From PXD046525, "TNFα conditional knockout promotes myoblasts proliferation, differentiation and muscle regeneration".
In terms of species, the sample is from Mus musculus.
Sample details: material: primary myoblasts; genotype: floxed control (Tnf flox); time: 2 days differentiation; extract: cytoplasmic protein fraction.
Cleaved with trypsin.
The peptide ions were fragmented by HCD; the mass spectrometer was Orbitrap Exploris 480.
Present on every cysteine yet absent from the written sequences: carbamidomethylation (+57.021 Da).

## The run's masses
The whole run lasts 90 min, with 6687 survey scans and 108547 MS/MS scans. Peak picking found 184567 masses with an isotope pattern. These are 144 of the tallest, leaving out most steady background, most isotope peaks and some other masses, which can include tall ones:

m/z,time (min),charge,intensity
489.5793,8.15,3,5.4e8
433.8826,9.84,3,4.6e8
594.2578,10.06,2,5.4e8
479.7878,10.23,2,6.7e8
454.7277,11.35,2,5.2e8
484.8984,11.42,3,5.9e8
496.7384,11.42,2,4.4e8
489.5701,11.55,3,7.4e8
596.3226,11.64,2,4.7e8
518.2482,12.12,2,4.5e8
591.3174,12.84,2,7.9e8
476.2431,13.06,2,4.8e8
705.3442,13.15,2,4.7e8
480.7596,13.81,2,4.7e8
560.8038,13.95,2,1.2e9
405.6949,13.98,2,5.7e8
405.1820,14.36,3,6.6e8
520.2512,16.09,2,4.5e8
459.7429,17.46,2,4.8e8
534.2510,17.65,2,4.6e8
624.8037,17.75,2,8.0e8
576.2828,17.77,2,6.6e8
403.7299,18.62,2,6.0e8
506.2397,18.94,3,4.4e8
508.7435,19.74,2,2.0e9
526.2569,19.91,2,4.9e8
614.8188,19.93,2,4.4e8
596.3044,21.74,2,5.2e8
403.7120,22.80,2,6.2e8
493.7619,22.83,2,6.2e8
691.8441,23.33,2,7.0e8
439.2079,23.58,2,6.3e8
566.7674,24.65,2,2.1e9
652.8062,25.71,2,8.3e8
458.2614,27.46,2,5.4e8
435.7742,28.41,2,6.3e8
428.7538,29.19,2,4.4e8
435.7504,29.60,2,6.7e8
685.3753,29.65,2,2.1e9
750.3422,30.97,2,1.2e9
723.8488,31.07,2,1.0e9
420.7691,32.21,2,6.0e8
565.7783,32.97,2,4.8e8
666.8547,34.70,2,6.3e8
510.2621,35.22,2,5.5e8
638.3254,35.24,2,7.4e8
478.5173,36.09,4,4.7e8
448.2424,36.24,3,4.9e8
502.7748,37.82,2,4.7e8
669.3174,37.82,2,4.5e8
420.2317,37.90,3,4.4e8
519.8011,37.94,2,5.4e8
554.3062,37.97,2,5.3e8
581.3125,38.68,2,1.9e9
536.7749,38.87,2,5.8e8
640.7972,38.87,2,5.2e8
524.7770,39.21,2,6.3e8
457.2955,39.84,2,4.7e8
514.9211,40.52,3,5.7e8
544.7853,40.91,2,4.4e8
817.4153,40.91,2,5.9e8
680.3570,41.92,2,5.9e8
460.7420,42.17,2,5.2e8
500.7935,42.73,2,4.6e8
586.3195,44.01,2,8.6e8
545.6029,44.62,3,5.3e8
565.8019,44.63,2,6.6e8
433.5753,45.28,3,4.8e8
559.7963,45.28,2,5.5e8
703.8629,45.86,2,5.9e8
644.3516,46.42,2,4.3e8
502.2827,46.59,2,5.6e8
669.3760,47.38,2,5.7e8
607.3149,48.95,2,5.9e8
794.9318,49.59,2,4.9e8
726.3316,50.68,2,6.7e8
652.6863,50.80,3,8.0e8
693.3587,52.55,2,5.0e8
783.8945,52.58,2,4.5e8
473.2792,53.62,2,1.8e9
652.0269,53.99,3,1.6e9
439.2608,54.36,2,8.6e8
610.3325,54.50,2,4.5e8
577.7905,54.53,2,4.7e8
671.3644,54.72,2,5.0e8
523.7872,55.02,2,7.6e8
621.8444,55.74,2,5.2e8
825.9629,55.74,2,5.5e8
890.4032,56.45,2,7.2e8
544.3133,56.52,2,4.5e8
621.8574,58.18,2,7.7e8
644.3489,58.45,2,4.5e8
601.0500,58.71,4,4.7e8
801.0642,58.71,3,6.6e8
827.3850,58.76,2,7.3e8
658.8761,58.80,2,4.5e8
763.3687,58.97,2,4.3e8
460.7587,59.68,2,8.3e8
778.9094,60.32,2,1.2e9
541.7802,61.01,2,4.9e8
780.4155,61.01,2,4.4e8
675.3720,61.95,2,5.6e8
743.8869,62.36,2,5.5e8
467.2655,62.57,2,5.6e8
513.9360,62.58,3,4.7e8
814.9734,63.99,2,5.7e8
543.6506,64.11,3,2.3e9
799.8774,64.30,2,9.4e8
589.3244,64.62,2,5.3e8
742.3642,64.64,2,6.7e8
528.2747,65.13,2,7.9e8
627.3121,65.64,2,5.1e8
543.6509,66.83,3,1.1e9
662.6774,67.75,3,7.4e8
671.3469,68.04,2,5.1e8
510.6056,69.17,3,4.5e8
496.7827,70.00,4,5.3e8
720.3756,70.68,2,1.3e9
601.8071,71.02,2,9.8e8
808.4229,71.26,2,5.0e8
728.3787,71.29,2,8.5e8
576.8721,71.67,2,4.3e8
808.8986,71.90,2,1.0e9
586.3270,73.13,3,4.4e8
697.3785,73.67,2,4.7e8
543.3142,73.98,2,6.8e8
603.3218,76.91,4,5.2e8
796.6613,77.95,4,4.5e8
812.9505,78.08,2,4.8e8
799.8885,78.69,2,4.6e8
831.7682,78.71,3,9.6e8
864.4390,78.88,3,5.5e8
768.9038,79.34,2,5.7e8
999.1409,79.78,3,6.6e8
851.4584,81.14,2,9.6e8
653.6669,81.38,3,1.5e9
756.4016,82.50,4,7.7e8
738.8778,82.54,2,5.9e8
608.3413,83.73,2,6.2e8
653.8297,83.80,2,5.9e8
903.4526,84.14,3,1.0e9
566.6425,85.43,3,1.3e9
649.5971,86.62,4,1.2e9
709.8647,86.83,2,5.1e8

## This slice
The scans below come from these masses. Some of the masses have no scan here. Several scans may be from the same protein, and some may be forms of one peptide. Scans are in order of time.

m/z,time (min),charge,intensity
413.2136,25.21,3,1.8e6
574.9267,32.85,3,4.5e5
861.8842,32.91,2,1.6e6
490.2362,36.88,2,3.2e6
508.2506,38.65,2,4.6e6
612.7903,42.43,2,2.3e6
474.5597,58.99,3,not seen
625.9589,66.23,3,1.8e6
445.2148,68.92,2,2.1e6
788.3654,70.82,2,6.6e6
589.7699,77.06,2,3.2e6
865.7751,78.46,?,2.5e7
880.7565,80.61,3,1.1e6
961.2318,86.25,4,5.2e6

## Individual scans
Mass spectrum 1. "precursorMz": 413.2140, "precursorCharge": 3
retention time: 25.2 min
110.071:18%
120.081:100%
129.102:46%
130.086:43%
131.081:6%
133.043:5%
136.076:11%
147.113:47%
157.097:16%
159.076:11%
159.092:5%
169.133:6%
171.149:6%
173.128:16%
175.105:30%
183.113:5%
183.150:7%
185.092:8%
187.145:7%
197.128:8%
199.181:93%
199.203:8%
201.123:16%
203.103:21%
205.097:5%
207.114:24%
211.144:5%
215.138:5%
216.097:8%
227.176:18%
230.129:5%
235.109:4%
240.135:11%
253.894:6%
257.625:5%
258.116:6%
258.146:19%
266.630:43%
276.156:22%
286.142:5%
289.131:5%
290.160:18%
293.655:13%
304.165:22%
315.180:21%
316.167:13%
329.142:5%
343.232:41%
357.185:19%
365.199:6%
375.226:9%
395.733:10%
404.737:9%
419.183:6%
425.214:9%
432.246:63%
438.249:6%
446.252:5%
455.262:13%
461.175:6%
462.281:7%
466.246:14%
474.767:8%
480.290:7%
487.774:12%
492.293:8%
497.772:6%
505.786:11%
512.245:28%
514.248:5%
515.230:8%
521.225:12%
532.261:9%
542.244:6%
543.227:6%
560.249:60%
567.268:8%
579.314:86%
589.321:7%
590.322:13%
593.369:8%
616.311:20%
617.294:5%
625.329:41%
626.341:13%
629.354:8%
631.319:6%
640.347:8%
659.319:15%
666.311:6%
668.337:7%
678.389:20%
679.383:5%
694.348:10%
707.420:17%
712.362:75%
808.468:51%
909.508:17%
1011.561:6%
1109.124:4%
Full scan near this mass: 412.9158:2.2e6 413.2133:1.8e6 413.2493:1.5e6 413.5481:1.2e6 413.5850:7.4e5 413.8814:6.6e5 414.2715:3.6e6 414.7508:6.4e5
Assignments: immonium F at 120.08 | y1-18 at 129.10 | y1-17 at 130.09 | a1 at 133.04 | y1 at 147.11 | y2-18 at 258.15 | y2 at 276.16 | GVE internal at 286.14 | b2 at 289.13 | y5(2+) at 290.16 | VFG internal at 304.17 | y3 at 375.23 | y4 at 432.25 | b4 at 461.18 | y9-18(2+) at 466.25 | b5-18 at 542.24 | b5-17 at 543.23 | b5 at 560.25 | y5 at 579.31 | b6 at 659.32 | y6 at 678.39
Hits: {"CKDGVVFGVEK": 0.99}
Likely also present: IITTTNLHPVK/3 at m/z 412.92, with b2 at 227.18 | y3 at 343.23 | y4 at 480.29 | y6 at 707.42 | y7 at 808.47

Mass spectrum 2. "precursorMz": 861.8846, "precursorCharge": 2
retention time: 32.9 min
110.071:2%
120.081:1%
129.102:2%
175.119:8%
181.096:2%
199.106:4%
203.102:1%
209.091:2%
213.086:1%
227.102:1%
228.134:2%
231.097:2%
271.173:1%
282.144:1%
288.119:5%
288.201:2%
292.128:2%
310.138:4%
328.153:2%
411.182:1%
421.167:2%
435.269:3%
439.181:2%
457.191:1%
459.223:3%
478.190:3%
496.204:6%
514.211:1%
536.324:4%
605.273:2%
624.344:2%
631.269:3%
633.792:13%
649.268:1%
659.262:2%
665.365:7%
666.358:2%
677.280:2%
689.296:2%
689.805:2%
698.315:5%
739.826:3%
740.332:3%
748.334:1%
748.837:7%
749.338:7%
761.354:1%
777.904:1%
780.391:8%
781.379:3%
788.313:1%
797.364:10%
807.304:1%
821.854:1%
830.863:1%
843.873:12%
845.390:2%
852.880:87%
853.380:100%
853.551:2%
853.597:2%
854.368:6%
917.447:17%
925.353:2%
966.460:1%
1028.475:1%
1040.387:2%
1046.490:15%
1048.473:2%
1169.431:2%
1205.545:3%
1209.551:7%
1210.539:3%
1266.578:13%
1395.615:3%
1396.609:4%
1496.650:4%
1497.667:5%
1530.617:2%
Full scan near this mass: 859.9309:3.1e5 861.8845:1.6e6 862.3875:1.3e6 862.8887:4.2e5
Assignments: immonium H at 110.07 | immonium F at 120.08 | y1 at 175.12 | a2 at 199.11 | TE-28 internal at 203.10 | b2-18 at 209.09 | TE-18 internal at 213.09 | b2 at 227.10 | TE internal at 231.10 | y2-17 at 271.17 | TEG internal at 288.12 | y2 at 288.20 | b3-18 at 310.14 | b3 at 328.15 | y3 at 435.27 | b4-18 at 439.18 | b4 at 457.19 | y7(2+) at 459.22 | b5-18 at 496.20 | b5 at 514.21 | y4 at 536.32 | y9(2+) at 605.27 | y10(2+) at 633.79 | b6-18 at 659.26 | y5 at 665.37 | b6 at 677.28 | y11-18(2+) at 689.30 | y11-17(2+) at 689.81 | y11(2+) at 698.32 | y12-18(2+) at 739.83 | y12-17(2+) at 740.33 | y12(2+) at 748.84 | y12(2+) 13C at 749.34 | y6 at 780.39 | b7-18 at 788.31 | y13(2+) at 797.36 | precursor-18(2+) at 852.88 | precursor-17(2+) at 853.38 | y7 at 917.45 | b8-18 at 925.35 | y8-18 at 1028.48 | b9-18 at 1040.39 | y8 at 1046.49 | b10-18 at 1169.43 | y9 at 1209.55 | y10 at 1266.58 | y11 at 1395.62 | y11 13C at 1396.61 | y12 at 1496.65 | b13-18 at 1530.62
Hits: {"EPTEGYEHDETFLR": 0.99}

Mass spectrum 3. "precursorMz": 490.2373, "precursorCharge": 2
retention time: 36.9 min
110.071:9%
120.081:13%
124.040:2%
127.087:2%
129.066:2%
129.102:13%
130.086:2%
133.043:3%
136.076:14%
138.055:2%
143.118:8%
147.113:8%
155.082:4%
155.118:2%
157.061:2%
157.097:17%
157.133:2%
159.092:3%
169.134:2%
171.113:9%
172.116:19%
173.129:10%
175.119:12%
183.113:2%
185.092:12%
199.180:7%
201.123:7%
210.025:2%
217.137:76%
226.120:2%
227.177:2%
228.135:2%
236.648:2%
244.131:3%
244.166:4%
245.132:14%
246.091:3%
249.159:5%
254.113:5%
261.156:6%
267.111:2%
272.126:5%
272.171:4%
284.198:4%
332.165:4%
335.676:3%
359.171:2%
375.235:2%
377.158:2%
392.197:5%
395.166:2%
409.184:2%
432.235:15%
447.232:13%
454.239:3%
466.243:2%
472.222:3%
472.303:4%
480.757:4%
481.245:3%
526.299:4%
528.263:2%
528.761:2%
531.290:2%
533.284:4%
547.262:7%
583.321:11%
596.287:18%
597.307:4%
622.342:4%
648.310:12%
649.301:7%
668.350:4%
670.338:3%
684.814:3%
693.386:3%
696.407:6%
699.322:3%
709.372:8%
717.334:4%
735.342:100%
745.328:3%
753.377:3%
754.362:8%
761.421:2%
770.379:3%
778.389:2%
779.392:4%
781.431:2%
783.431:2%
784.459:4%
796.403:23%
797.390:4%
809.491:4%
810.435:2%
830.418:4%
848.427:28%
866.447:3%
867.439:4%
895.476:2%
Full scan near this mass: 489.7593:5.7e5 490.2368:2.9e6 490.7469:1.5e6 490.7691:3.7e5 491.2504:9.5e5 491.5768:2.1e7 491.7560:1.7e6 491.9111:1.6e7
Assignments: y1 at 175.12 | a2 at 217.14 | b2 at 245.13 | b3 at 332.17 | y8-18(2+) at 359.17 | y4 at 447.23 | y7 at 648.31 | y8-18 at 717.33 | y8 at 735.34 | y9-18 at 830.42 | y9 at 848.43
Hits: {"MLSGSGSQGR": 0.90}
Likely also present: SPSIGFMNK/2 at m/z 490.75, with y1 at 147.11 | b2 at 185.09 | y2 at 261.16 | b3 at 272.13 | y3 at 392.20 | y5 at 596.29 | y6 at 709.37 | y7 at 796.40

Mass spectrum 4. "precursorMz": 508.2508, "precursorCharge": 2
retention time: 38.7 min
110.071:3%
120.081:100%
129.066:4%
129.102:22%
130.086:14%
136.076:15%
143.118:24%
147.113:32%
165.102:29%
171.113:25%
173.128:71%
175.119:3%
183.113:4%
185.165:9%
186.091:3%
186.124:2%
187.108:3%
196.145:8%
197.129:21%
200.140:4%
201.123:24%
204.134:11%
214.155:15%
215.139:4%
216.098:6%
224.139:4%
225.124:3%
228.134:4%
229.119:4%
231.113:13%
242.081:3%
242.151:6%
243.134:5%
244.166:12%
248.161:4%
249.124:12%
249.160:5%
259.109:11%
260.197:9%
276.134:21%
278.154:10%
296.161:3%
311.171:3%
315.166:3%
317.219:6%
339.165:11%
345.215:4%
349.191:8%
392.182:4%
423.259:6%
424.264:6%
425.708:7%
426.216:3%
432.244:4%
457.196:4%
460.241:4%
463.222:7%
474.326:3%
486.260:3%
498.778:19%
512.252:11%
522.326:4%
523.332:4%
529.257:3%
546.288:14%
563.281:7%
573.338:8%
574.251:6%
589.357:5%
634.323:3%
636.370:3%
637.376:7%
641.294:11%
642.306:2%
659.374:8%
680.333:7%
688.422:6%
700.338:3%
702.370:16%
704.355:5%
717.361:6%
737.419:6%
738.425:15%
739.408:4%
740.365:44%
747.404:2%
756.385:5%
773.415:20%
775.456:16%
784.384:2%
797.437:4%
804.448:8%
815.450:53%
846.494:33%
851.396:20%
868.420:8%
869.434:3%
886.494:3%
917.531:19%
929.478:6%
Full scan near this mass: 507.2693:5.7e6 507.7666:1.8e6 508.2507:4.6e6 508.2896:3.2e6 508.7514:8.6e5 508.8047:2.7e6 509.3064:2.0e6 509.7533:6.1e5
Assignments: immonium F at 120.08 | y1-18 at 129.10 | y1-17 at 130.09 | immonium Y at 136.08 | y1 at 147.11 | b2-17 at 259.11 | b2 at 276.13 | y2 at 278.15 | y3 at 349.19 | VEY internal at 392.18 | y7-18(2+) at 425.71 | VEYA internal at 463.22 | y4 at 512.25 | y5 at 641.29 | y6 at 740.37 | y7-17 at 851.40 | y7 at 868.42
Hits: {"FQVEYAMK": 0.99}

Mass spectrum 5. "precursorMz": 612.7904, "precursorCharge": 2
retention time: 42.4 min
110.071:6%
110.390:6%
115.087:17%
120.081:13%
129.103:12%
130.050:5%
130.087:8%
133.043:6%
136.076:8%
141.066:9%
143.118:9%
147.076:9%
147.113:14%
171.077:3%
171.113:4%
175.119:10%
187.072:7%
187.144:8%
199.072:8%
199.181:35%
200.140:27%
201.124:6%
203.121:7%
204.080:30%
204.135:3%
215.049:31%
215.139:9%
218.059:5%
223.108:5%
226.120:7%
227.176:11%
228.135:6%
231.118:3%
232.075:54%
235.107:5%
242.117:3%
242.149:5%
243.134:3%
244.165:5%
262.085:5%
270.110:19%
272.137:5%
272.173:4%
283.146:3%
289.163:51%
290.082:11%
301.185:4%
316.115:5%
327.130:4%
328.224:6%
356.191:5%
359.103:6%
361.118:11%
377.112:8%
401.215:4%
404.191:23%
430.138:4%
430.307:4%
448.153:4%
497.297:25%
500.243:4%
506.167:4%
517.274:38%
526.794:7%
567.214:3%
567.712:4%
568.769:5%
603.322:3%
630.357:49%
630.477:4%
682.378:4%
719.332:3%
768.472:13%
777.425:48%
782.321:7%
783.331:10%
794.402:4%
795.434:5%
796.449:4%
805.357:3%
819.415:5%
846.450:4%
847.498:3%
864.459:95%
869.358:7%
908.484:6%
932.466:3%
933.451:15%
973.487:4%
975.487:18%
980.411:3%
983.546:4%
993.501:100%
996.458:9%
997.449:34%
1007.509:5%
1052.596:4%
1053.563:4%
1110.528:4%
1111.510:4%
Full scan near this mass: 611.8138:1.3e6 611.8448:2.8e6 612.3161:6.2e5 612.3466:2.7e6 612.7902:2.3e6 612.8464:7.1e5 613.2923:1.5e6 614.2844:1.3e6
Assignments: immonium F at 120.08 | immonium C(cam) at 133.04 | y1 at 175.12 | LL-28 internal at 199.18 | a2 at 204.08 | LL internal at 227.18 | b2 at 232.08 | SF internal at 235.11 | CE-28 internal at 262.09 | y2-17 at 272.14 | y2 at 289.16 | CE internal at 290.08 | CES-18 internal at 359.10 | b3 at 361.12 | CES internal at 377.11 | y3 at 404.19 | b4-18 at 430.14 | b4 at 448.15 | y4-17 at 500.24 | y4 at 517.27 | y5 at 630.36 | y6 at 777.43 | y7-18 at 846.45 | y7 at 864.46 | y8-18 at 975.49 | y8 at 993.50
Hits: {"ACESFLLDNR": 0.99}

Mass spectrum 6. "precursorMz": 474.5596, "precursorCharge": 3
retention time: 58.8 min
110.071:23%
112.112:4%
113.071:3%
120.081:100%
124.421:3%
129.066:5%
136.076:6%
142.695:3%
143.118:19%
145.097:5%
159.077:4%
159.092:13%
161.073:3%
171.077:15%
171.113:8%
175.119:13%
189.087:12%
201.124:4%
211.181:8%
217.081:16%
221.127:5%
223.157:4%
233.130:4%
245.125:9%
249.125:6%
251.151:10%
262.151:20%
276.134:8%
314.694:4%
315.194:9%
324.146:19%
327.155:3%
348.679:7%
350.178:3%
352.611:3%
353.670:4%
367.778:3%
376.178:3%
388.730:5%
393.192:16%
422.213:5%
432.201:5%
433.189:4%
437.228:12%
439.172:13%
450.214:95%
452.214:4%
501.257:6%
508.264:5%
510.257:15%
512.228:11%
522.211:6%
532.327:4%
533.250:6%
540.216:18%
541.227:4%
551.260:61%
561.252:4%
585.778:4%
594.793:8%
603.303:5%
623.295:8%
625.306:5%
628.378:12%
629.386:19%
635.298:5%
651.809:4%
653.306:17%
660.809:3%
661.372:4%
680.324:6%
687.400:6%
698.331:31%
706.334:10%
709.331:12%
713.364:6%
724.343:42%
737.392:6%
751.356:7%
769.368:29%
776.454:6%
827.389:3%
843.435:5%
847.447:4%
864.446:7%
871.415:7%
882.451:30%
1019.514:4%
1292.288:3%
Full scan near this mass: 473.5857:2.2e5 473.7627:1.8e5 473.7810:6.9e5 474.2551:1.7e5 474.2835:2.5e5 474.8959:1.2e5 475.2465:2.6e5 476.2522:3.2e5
Assignments: immonium H at 110.07 | immonium F at 120.08 | TG internal at 159.08 | immonium W at 159.09 | y1 at 175.12 | a2 at 189.09 | b2 at 217.08 | FT-28 internal at 221.13 | HL-28 internal at 223.16 | y2-17 at 245.13 | FT internal at 249.13 | HL internal at 251.15 | y2 at 262.15 | y5(2+) at 276.13 | WH internal at 324.15 | b5(2+) at 327.16 | b6-18(2+) at 353.67 | y7-18(2+) at 376.18 | y3 at 393.19 | y4-18 at 432.20 | y4-17 at 433.19 | WHL internal at 437.23 | DWH internal at 439.17 | y4 at 450.21 | y9-18(2+) at 501.26 | WHLA internal at 508.26 | y9(2+) at 510.26 | a4 at 512.23 | b4-18 at 522.21 | y5-18 at 533.25 | b4 at 540.22 | y5 at 551.26 | y10-17(2+) at 594.79 | y10(2+) at 603.30 | a5 at 625.31 | b5-18 at 635.30 | y11-18(2+) at 651.81 | b5 at 653.31 | y11(2+) at 660.81 | y6-18 at 680.32 | y6 at 698.33 | b6-18 at 706.33 | b6 at 724.34 | y7-18 at 751.36 | y7 at 769.37 | y8-18 at 864.45 | b7 at 871.42 | y8 at 882.45 | y9 at 1019.51
Hits: {"TDWHLAFTGMSR": 0.99}

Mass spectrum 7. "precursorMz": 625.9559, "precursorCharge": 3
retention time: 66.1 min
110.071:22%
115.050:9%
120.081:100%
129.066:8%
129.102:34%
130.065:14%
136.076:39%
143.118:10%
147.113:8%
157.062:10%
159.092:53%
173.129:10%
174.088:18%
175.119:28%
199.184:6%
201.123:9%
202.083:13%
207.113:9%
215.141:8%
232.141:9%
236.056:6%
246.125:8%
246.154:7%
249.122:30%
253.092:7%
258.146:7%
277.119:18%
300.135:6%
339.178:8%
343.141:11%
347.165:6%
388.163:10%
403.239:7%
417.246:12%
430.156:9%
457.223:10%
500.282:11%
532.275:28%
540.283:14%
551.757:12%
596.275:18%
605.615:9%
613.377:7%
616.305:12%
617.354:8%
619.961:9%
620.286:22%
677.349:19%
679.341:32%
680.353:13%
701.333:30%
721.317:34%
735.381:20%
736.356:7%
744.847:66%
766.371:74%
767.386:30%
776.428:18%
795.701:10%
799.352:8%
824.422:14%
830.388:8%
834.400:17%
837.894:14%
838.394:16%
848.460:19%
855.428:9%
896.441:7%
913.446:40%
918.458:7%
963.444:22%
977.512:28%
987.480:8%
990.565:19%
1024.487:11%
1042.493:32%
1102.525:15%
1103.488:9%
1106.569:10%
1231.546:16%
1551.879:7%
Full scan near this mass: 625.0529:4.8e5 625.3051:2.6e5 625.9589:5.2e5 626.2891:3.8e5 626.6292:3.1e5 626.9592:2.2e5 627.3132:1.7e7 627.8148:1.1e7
Assignments: immonium H at 110.07 | immonium F at 120.08 | immonium Y at 136.08 | immonium W at 159.09 | a2 at 174.09 | y1 at 175.12 | b2 at 202.08 | SGI internal at 258.15 | y5(2+) at 339.18 | b3 at 388.16 | y4 at 540.28 | y8(2+) at 551.76 | y5 at 677.35 | y11(2+) at 701.33 | y12(2+) at 744.85 | y6 at 824.42 | y13(2+) at 837.89 | y13(2+) 13C at 838.39 | y7 at 987.48 | y9 at 1231.55
Hits: {"NSWSGIEDYFHHLDR": 0.99}

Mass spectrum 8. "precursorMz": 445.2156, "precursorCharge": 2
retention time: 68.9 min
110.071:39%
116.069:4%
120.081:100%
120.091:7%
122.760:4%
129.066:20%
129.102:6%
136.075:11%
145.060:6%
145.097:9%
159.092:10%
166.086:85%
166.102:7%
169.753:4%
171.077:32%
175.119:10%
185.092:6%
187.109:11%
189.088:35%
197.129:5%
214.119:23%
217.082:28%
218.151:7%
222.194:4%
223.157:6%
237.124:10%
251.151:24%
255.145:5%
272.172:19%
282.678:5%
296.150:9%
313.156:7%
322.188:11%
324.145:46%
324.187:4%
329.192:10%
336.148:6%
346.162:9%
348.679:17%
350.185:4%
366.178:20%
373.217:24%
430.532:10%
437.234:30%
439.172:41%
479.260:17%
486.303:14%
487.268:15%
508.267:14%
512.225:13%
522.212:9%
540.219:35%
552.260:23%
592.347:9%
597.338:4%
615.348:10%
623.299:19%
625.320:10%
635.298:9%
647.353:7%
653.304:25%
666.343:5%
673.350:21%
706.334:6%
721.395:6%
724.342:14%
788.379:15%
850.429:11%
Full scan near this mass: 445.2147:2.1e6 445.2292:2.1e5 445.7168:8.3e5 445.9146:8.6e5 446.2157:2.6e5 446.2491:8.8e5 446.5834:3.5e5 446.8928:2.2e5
Compared with scan 6, this peptide measures about 532.24 Da lighter. Recurring here: that scan's b2, b4, b5 and b6. Moved by the same mass: scan 6's y6 to 166.09 (y1 here), y7 to 237.12 (y2 here), y9 to 487.27 (y4 here).
Assignments: immonium H at 110.07 | immonium F at 120.08 | immonium W at 159.09 | y1 at 166.09 | a2 at 189.09 | b2 at 217.08 | HL-28 internal at 223.16 | y2 at 237.12 | HL internal at 251.15 | WH-28 internal at 296.15 | HLA internal at 322.19 | WH internal at 324.15 | DWH internal at 439.17 | y4 at 487.27 | WHLA internal at 508.27 | a4 at 512.23 | b4-18 at 522.21 | b4 at 540.22 | DWHL internal at 552.26 | b5-18 at 635.30 | b5 at 653.30 | y5 at 673.35 | b6-18 at 706.33 | b6 at 724.34 | y6 at 788.38
Hits: {"TDWHLAF": 0.99}

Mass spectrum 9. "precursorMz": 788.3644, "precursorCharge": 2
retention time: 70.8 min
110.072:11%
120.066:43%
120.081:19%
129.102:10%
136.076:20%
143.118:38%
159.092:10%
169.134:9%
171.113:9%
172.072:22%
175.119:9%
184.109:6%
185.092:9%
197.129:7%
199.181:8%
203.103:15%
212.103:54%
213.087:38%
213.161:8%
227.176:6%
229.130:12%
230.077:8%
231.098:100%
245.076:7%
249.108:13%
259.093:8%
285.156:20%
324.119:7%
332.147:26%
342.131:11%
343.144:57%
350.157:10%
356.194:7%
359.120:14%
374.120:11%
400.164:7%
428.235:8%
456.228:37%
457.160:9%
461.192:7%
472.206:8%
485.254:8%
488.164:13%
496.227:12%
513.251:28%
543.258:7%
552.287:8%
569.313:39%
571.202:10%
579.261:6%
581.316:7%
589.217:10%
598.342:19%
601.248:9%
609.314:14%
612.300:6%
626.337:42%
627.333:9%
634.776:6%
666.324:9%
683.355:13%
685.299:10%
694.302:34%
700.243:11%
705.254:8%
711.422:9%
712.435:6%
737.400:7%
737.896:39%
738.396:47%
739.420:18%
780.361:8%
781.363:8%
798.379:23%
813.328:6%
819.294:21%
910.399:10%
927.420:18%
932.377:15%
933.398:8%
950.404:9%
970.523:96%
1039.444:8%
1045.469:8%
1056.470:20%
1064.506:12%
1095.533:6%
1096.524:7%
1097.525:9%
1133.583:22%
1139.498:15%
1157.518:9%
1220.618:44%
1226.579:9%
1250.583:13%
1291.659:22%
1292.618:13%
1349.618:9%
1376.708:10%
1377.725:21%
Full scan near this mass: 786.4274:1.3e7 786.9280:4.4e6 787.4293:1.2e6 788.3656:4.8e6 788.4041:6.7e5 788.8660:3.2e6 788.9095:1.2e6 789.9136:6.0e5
Assignments: y1 at 120.07 | a2 at 143.12 | b2 at 171.11 | y2-18 at 231.10 | y2 at 249.11 | y3-18 at 332.15 | PNM internal at 343.14 | y3 at 350.16 | NDE internal at 359.12 | DEE internal at 374.12 | IPNM internal at 456.23 | y4-18 at 461.19 | LNDE internal at 472.21 | a5 at 485.25 | NDEE internal at 488.16 | b5-17 at 496.23 | b5 at 513.25 | PNMLL internal at 569.31 | a6 at 598.34 | b6-17 at 609.31 | b6 at 626.34 | PNMLLN internal at 683.36 | y6-18 at 705.25 | a7 at 711.42 | b7 at 739.42 | y7-18 at 819.29 | y8-18 at 932.38 | y8 at 950.40 | y9-18 at 1045.47 | b10 at 1097.53 | b11 at 1226.58
Hits: {"GIPNMLLNDEETET": 0.99}

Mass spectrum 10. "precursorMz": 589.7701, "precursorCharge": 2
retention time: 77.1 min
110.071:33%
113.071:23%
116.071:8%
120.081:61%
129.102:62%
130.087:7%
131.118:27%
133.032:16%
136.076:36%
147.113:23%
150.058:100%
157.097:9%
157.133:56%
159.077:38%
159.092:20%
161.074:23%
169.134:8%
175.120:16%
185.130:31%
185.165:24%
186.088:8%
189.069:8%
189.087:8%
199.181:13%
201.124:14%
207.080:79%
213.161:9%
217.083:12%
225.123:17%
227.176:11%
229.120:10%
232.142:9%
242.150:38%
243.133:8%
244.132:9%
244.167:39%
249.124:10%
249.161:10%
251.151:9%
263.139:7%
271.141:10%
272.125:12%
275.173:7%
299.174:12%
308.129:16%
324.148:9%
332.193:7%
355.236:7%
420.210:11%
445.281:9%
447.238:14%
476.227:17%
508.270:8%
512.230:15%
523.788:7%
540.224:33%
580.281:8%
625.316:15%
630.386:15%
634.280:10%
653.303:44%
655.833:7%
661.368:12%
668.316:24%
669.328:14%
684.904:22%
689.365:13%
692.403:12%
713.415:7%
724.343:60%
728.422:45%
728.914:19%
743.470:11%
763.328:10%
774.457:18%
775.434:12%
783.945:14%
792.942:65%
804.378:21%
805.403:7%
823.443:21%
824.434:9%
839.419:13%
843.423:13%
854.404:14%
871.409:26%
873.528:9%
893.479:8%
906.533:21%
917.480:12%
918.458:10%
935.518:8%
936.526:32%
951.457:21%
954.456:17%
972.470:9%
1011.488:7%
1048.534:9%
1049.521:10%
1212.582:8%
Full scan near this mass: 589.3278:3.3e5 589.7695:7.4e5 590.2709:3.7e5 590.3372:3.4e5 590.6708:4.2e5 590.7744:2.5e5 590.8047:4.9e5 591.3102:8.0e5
Relative to scan 6, the neutral mass is about 243.13 Da lighter. Recurring here: scan 6's b2, b4, b5, b6 and b7. Shifted by that mass: scan 6's y3 to 150.06 (y1 here), y4 to 207.08 (y2 here), y5 to 308.13 (y3 here).
Assignments: immonium H at 110.07 | immonium F at 120.08 | y1 at 150.06 | immonium W at 159.09 | y2-18 at 189.07 | a2 at 189.09 | y2 at 207.08 | b2 at 217.08 | y3 at 308.13 | WHLA internal at 508.27 | b4 at 540.22 | b5 at 653.30 | b6 at 724.34 | b7 at 871.41 | b8-18 at 954.46 | b8 at 972.47
Hits: {"TDWHLAFTGM": 0.99}

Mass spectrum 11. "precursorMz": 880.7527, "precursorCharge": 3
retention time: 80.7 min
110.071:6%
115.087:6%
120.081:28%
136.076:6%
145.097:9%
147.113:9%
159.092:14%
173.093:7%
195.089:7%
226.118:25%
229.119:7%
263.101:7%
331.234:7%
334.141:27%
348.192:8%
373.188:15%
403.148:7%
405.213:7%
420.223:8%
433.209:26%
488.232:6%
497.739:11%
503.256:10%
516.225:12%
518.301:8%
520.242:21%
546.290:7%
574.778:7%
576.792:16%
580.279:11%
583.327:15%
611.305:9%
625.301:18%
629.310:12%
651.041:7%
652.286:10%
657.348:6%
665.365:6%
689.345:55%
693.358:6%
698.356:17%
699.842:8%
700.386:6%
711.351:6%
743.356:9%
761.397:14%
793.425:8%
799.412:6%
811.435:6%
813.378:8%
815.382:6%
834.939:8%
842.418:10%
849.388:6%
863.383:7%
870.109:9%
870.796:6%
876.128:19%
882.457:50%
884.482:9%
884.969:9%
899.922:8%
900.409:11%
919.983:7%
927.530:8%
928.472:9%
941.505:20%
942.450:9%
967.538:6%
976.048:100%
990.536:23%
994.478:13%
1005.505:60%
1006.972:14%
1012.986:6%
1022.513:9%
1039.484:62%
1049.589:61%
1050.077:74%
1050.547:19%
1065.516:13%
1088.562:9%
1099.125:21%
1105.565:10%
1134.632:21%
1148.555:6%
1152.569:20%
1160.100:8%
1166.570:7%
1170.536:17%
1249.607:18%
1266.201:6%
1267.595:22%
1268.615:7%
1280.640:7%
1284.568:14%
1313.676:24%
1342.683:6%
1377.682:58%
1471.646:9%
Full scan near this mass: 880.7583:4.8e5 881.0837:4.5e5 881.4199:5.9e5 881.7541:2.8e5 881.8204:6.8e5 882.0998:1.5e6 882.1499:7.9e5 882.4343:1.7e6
Assignments: immonium H at 110.07 | a2 at 145.10 | immonium W at 159.09 | b2 at 173.09 | b4 at 403.15 | a5 at 488.23 | b5 at 516.23 | y9(2+) at 520.24 | y5 at 583.33 | b6-18 at 611.31 | b6 at 629.31 | y6 at 698.36 | b7 at 743.36 | y7 at 813.38 | b8 at 842.42 | y15(2+) at 849.39 | y16(2+) at 899.92 | y9 at 1039.48 | b12-18 at 1152.57 | y10 at 1170.54 | y11 at 1284.57
Hits: {"ATDDLINVTGGLWNMPEDN(deam)GLHTR": 0.98}

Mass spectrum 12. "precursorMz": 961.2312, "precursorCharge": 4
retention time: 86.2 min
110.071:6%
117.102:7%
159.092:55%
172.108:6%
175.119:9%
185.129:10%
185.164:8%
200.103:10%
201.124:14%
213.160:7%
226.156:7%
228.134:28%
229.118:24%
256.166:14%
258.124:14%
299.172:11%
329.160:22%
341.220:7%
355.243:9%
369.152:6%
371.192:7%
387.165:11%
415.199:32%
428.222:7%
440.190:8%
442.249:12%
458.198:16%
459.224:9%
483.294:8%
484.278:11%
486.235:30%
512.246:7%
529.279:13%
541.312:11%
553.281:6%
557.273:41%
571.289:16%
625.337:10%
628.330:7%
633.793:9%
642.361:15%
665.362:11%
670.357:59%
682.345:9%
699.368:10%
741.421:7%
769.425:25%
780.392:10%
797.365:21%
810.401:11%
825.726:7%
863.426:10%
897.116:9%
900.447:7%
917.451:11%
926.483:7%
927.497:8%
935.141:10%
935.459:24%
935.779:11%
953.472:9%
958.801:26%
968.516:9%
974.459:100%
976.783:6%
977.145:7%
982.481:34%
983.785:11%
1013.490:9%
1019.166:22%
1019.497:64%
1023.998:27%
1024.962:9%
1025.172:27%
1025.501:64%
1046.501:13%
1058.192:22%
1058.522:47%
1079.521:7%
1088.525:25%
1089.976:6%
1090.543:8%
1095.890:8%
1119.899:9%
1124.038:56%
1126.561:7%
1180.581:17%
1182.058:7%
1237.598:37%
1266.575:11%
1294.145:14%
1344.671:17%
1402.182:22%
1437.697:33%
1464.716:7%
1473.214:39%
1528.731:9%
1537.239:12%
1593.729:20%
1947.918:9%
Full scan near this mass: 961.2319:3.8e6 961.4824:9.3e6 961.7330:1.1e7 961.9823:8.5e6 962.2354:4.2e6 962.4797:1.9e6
Against scan 2, the neutral mass is about 2119.14 Da heavier. Recurring here: that scan's y5, y6, y7, y7(2+), y8, y10, y10(2+) and y13(2+).
Assignments: immonium H at 110.07 | immonium W at 159.09 | QA-28 internal at 172.11 | y1 at 175.12 | AL internal at 185.13 | LV-28 internal at 185.16 | QA internal at 200.10 | a2 at 201.12 | LV internal at 213.16 | PK internal at 226.16 | VQ internal at 228.13 | b2 at 229.12 | AAL internal at 256.17 | WA internal at 258.12 | VQA internal at 299.17 | WAA internal at 329.16 | LVQ internal at 341.22 | EWA internal at 387.17 | b3 at 415.20 | WAAL internal at 442.25 | y7(2+) at 459.22 | b4 at 486.24 | a5 at 529.28 | b5 at 557.27 | y10(2+) at 633.79 | a6 at 642.36 | y5 at 665.36 | b6 at 670.36 | PKEPTE internal at 682.35 | b7 at 769.43 | y6 at 780.39 | y13(2+) at 797.37 | y7 at 917.45 | y25(3+) at 958.80 | b9 at 968.52 | y16(2+) at 974.46 | y26(3+) at 982.48 | y17(2+) at 1024.00 | y27(3+) at 1025.17 | y27(3+) 13C at 1025.50 | y8 at 1046.50 | y28(3+) at 1058.19 | y28(3+) 13C at 1058.52 | y18-18(2+) at 1079.52 | y18(2+) at 1088.53 | y29(3+) at 1095.89 | y19(2+) at 1124.04 | y20(2+) at 1180.58 | y21(2+) at 1237.60 | y10 at 1266.58 | y22(2+) at 1294.15 | y23(2+) at 1344.67 | y24(2+) at 1402.18 | y25(2+) at 1437.70 | y26-17(2+) at 1464.72 | y26(2+) at 1473.21 | y27-17(2+) at 1528.73 | y27(2+) at 1537.24 | y13 at 1593.73 | y16 at 1947.92
Hits: {"VEWAALVQAADTLNLAEVPKEPTEGYEHDETFLR": 0.99}

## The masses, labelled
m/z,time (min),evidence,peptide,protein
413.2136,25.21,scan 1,CKDGVVFGVEK,Psma3
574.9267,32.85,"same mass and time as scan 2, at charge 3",EPTEGYEHDETFLR,Trmt112
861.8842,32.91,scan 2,EPTEGYEHDETFLR,Trmt112
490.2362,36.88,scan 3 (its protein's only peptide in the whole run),MLSGSGSQGR,Cald1 (rests on one peptide)
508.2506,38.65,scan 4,FQVEYAMK,Psma3
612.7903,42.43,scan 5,ACESFLLDNR,Acot11
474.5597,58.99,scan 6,TDWHLAFTGMSR,Prrc1
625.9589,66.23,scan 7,NSWSGIEDYFHHLDR,Gramd1a
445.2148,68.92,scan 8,TDWHLAF,Prrc1
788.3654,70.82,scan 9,GIPNMLLNDEETET,Trmt112
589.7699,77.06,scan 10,TDWHLAFTGM,Prrc1
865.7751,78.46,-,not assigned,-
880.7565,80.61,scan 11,ATDDLINVTGGLWNMPEDN(deam)GLHTR,Dbr1
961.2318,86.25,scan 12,VEWAALVQAADTLNLAEVPKEPTEGYEHDETFLR,Trmt112

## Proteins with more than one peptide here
- Scans 1 and 4: 2 peptides of Proteasome subunit alpha type-3 (Psma3, O70435). These scans cover residues 22-29 and 42-52 of its 255 residues.
- Scans 2, 9 and 12: 3 peptides of Multifunctional methyltransferase subunit TRM112-like protein (Trmt112, Q9DCG9). These scans cover residues 49-82 and 112-125 of its 125 residues.
- Scans 6, 8 and 10: 3 peptides of Protein PRRC1 (Prrc1, Q3UPH1). These scans cover residues 408-419 of its 443 residues.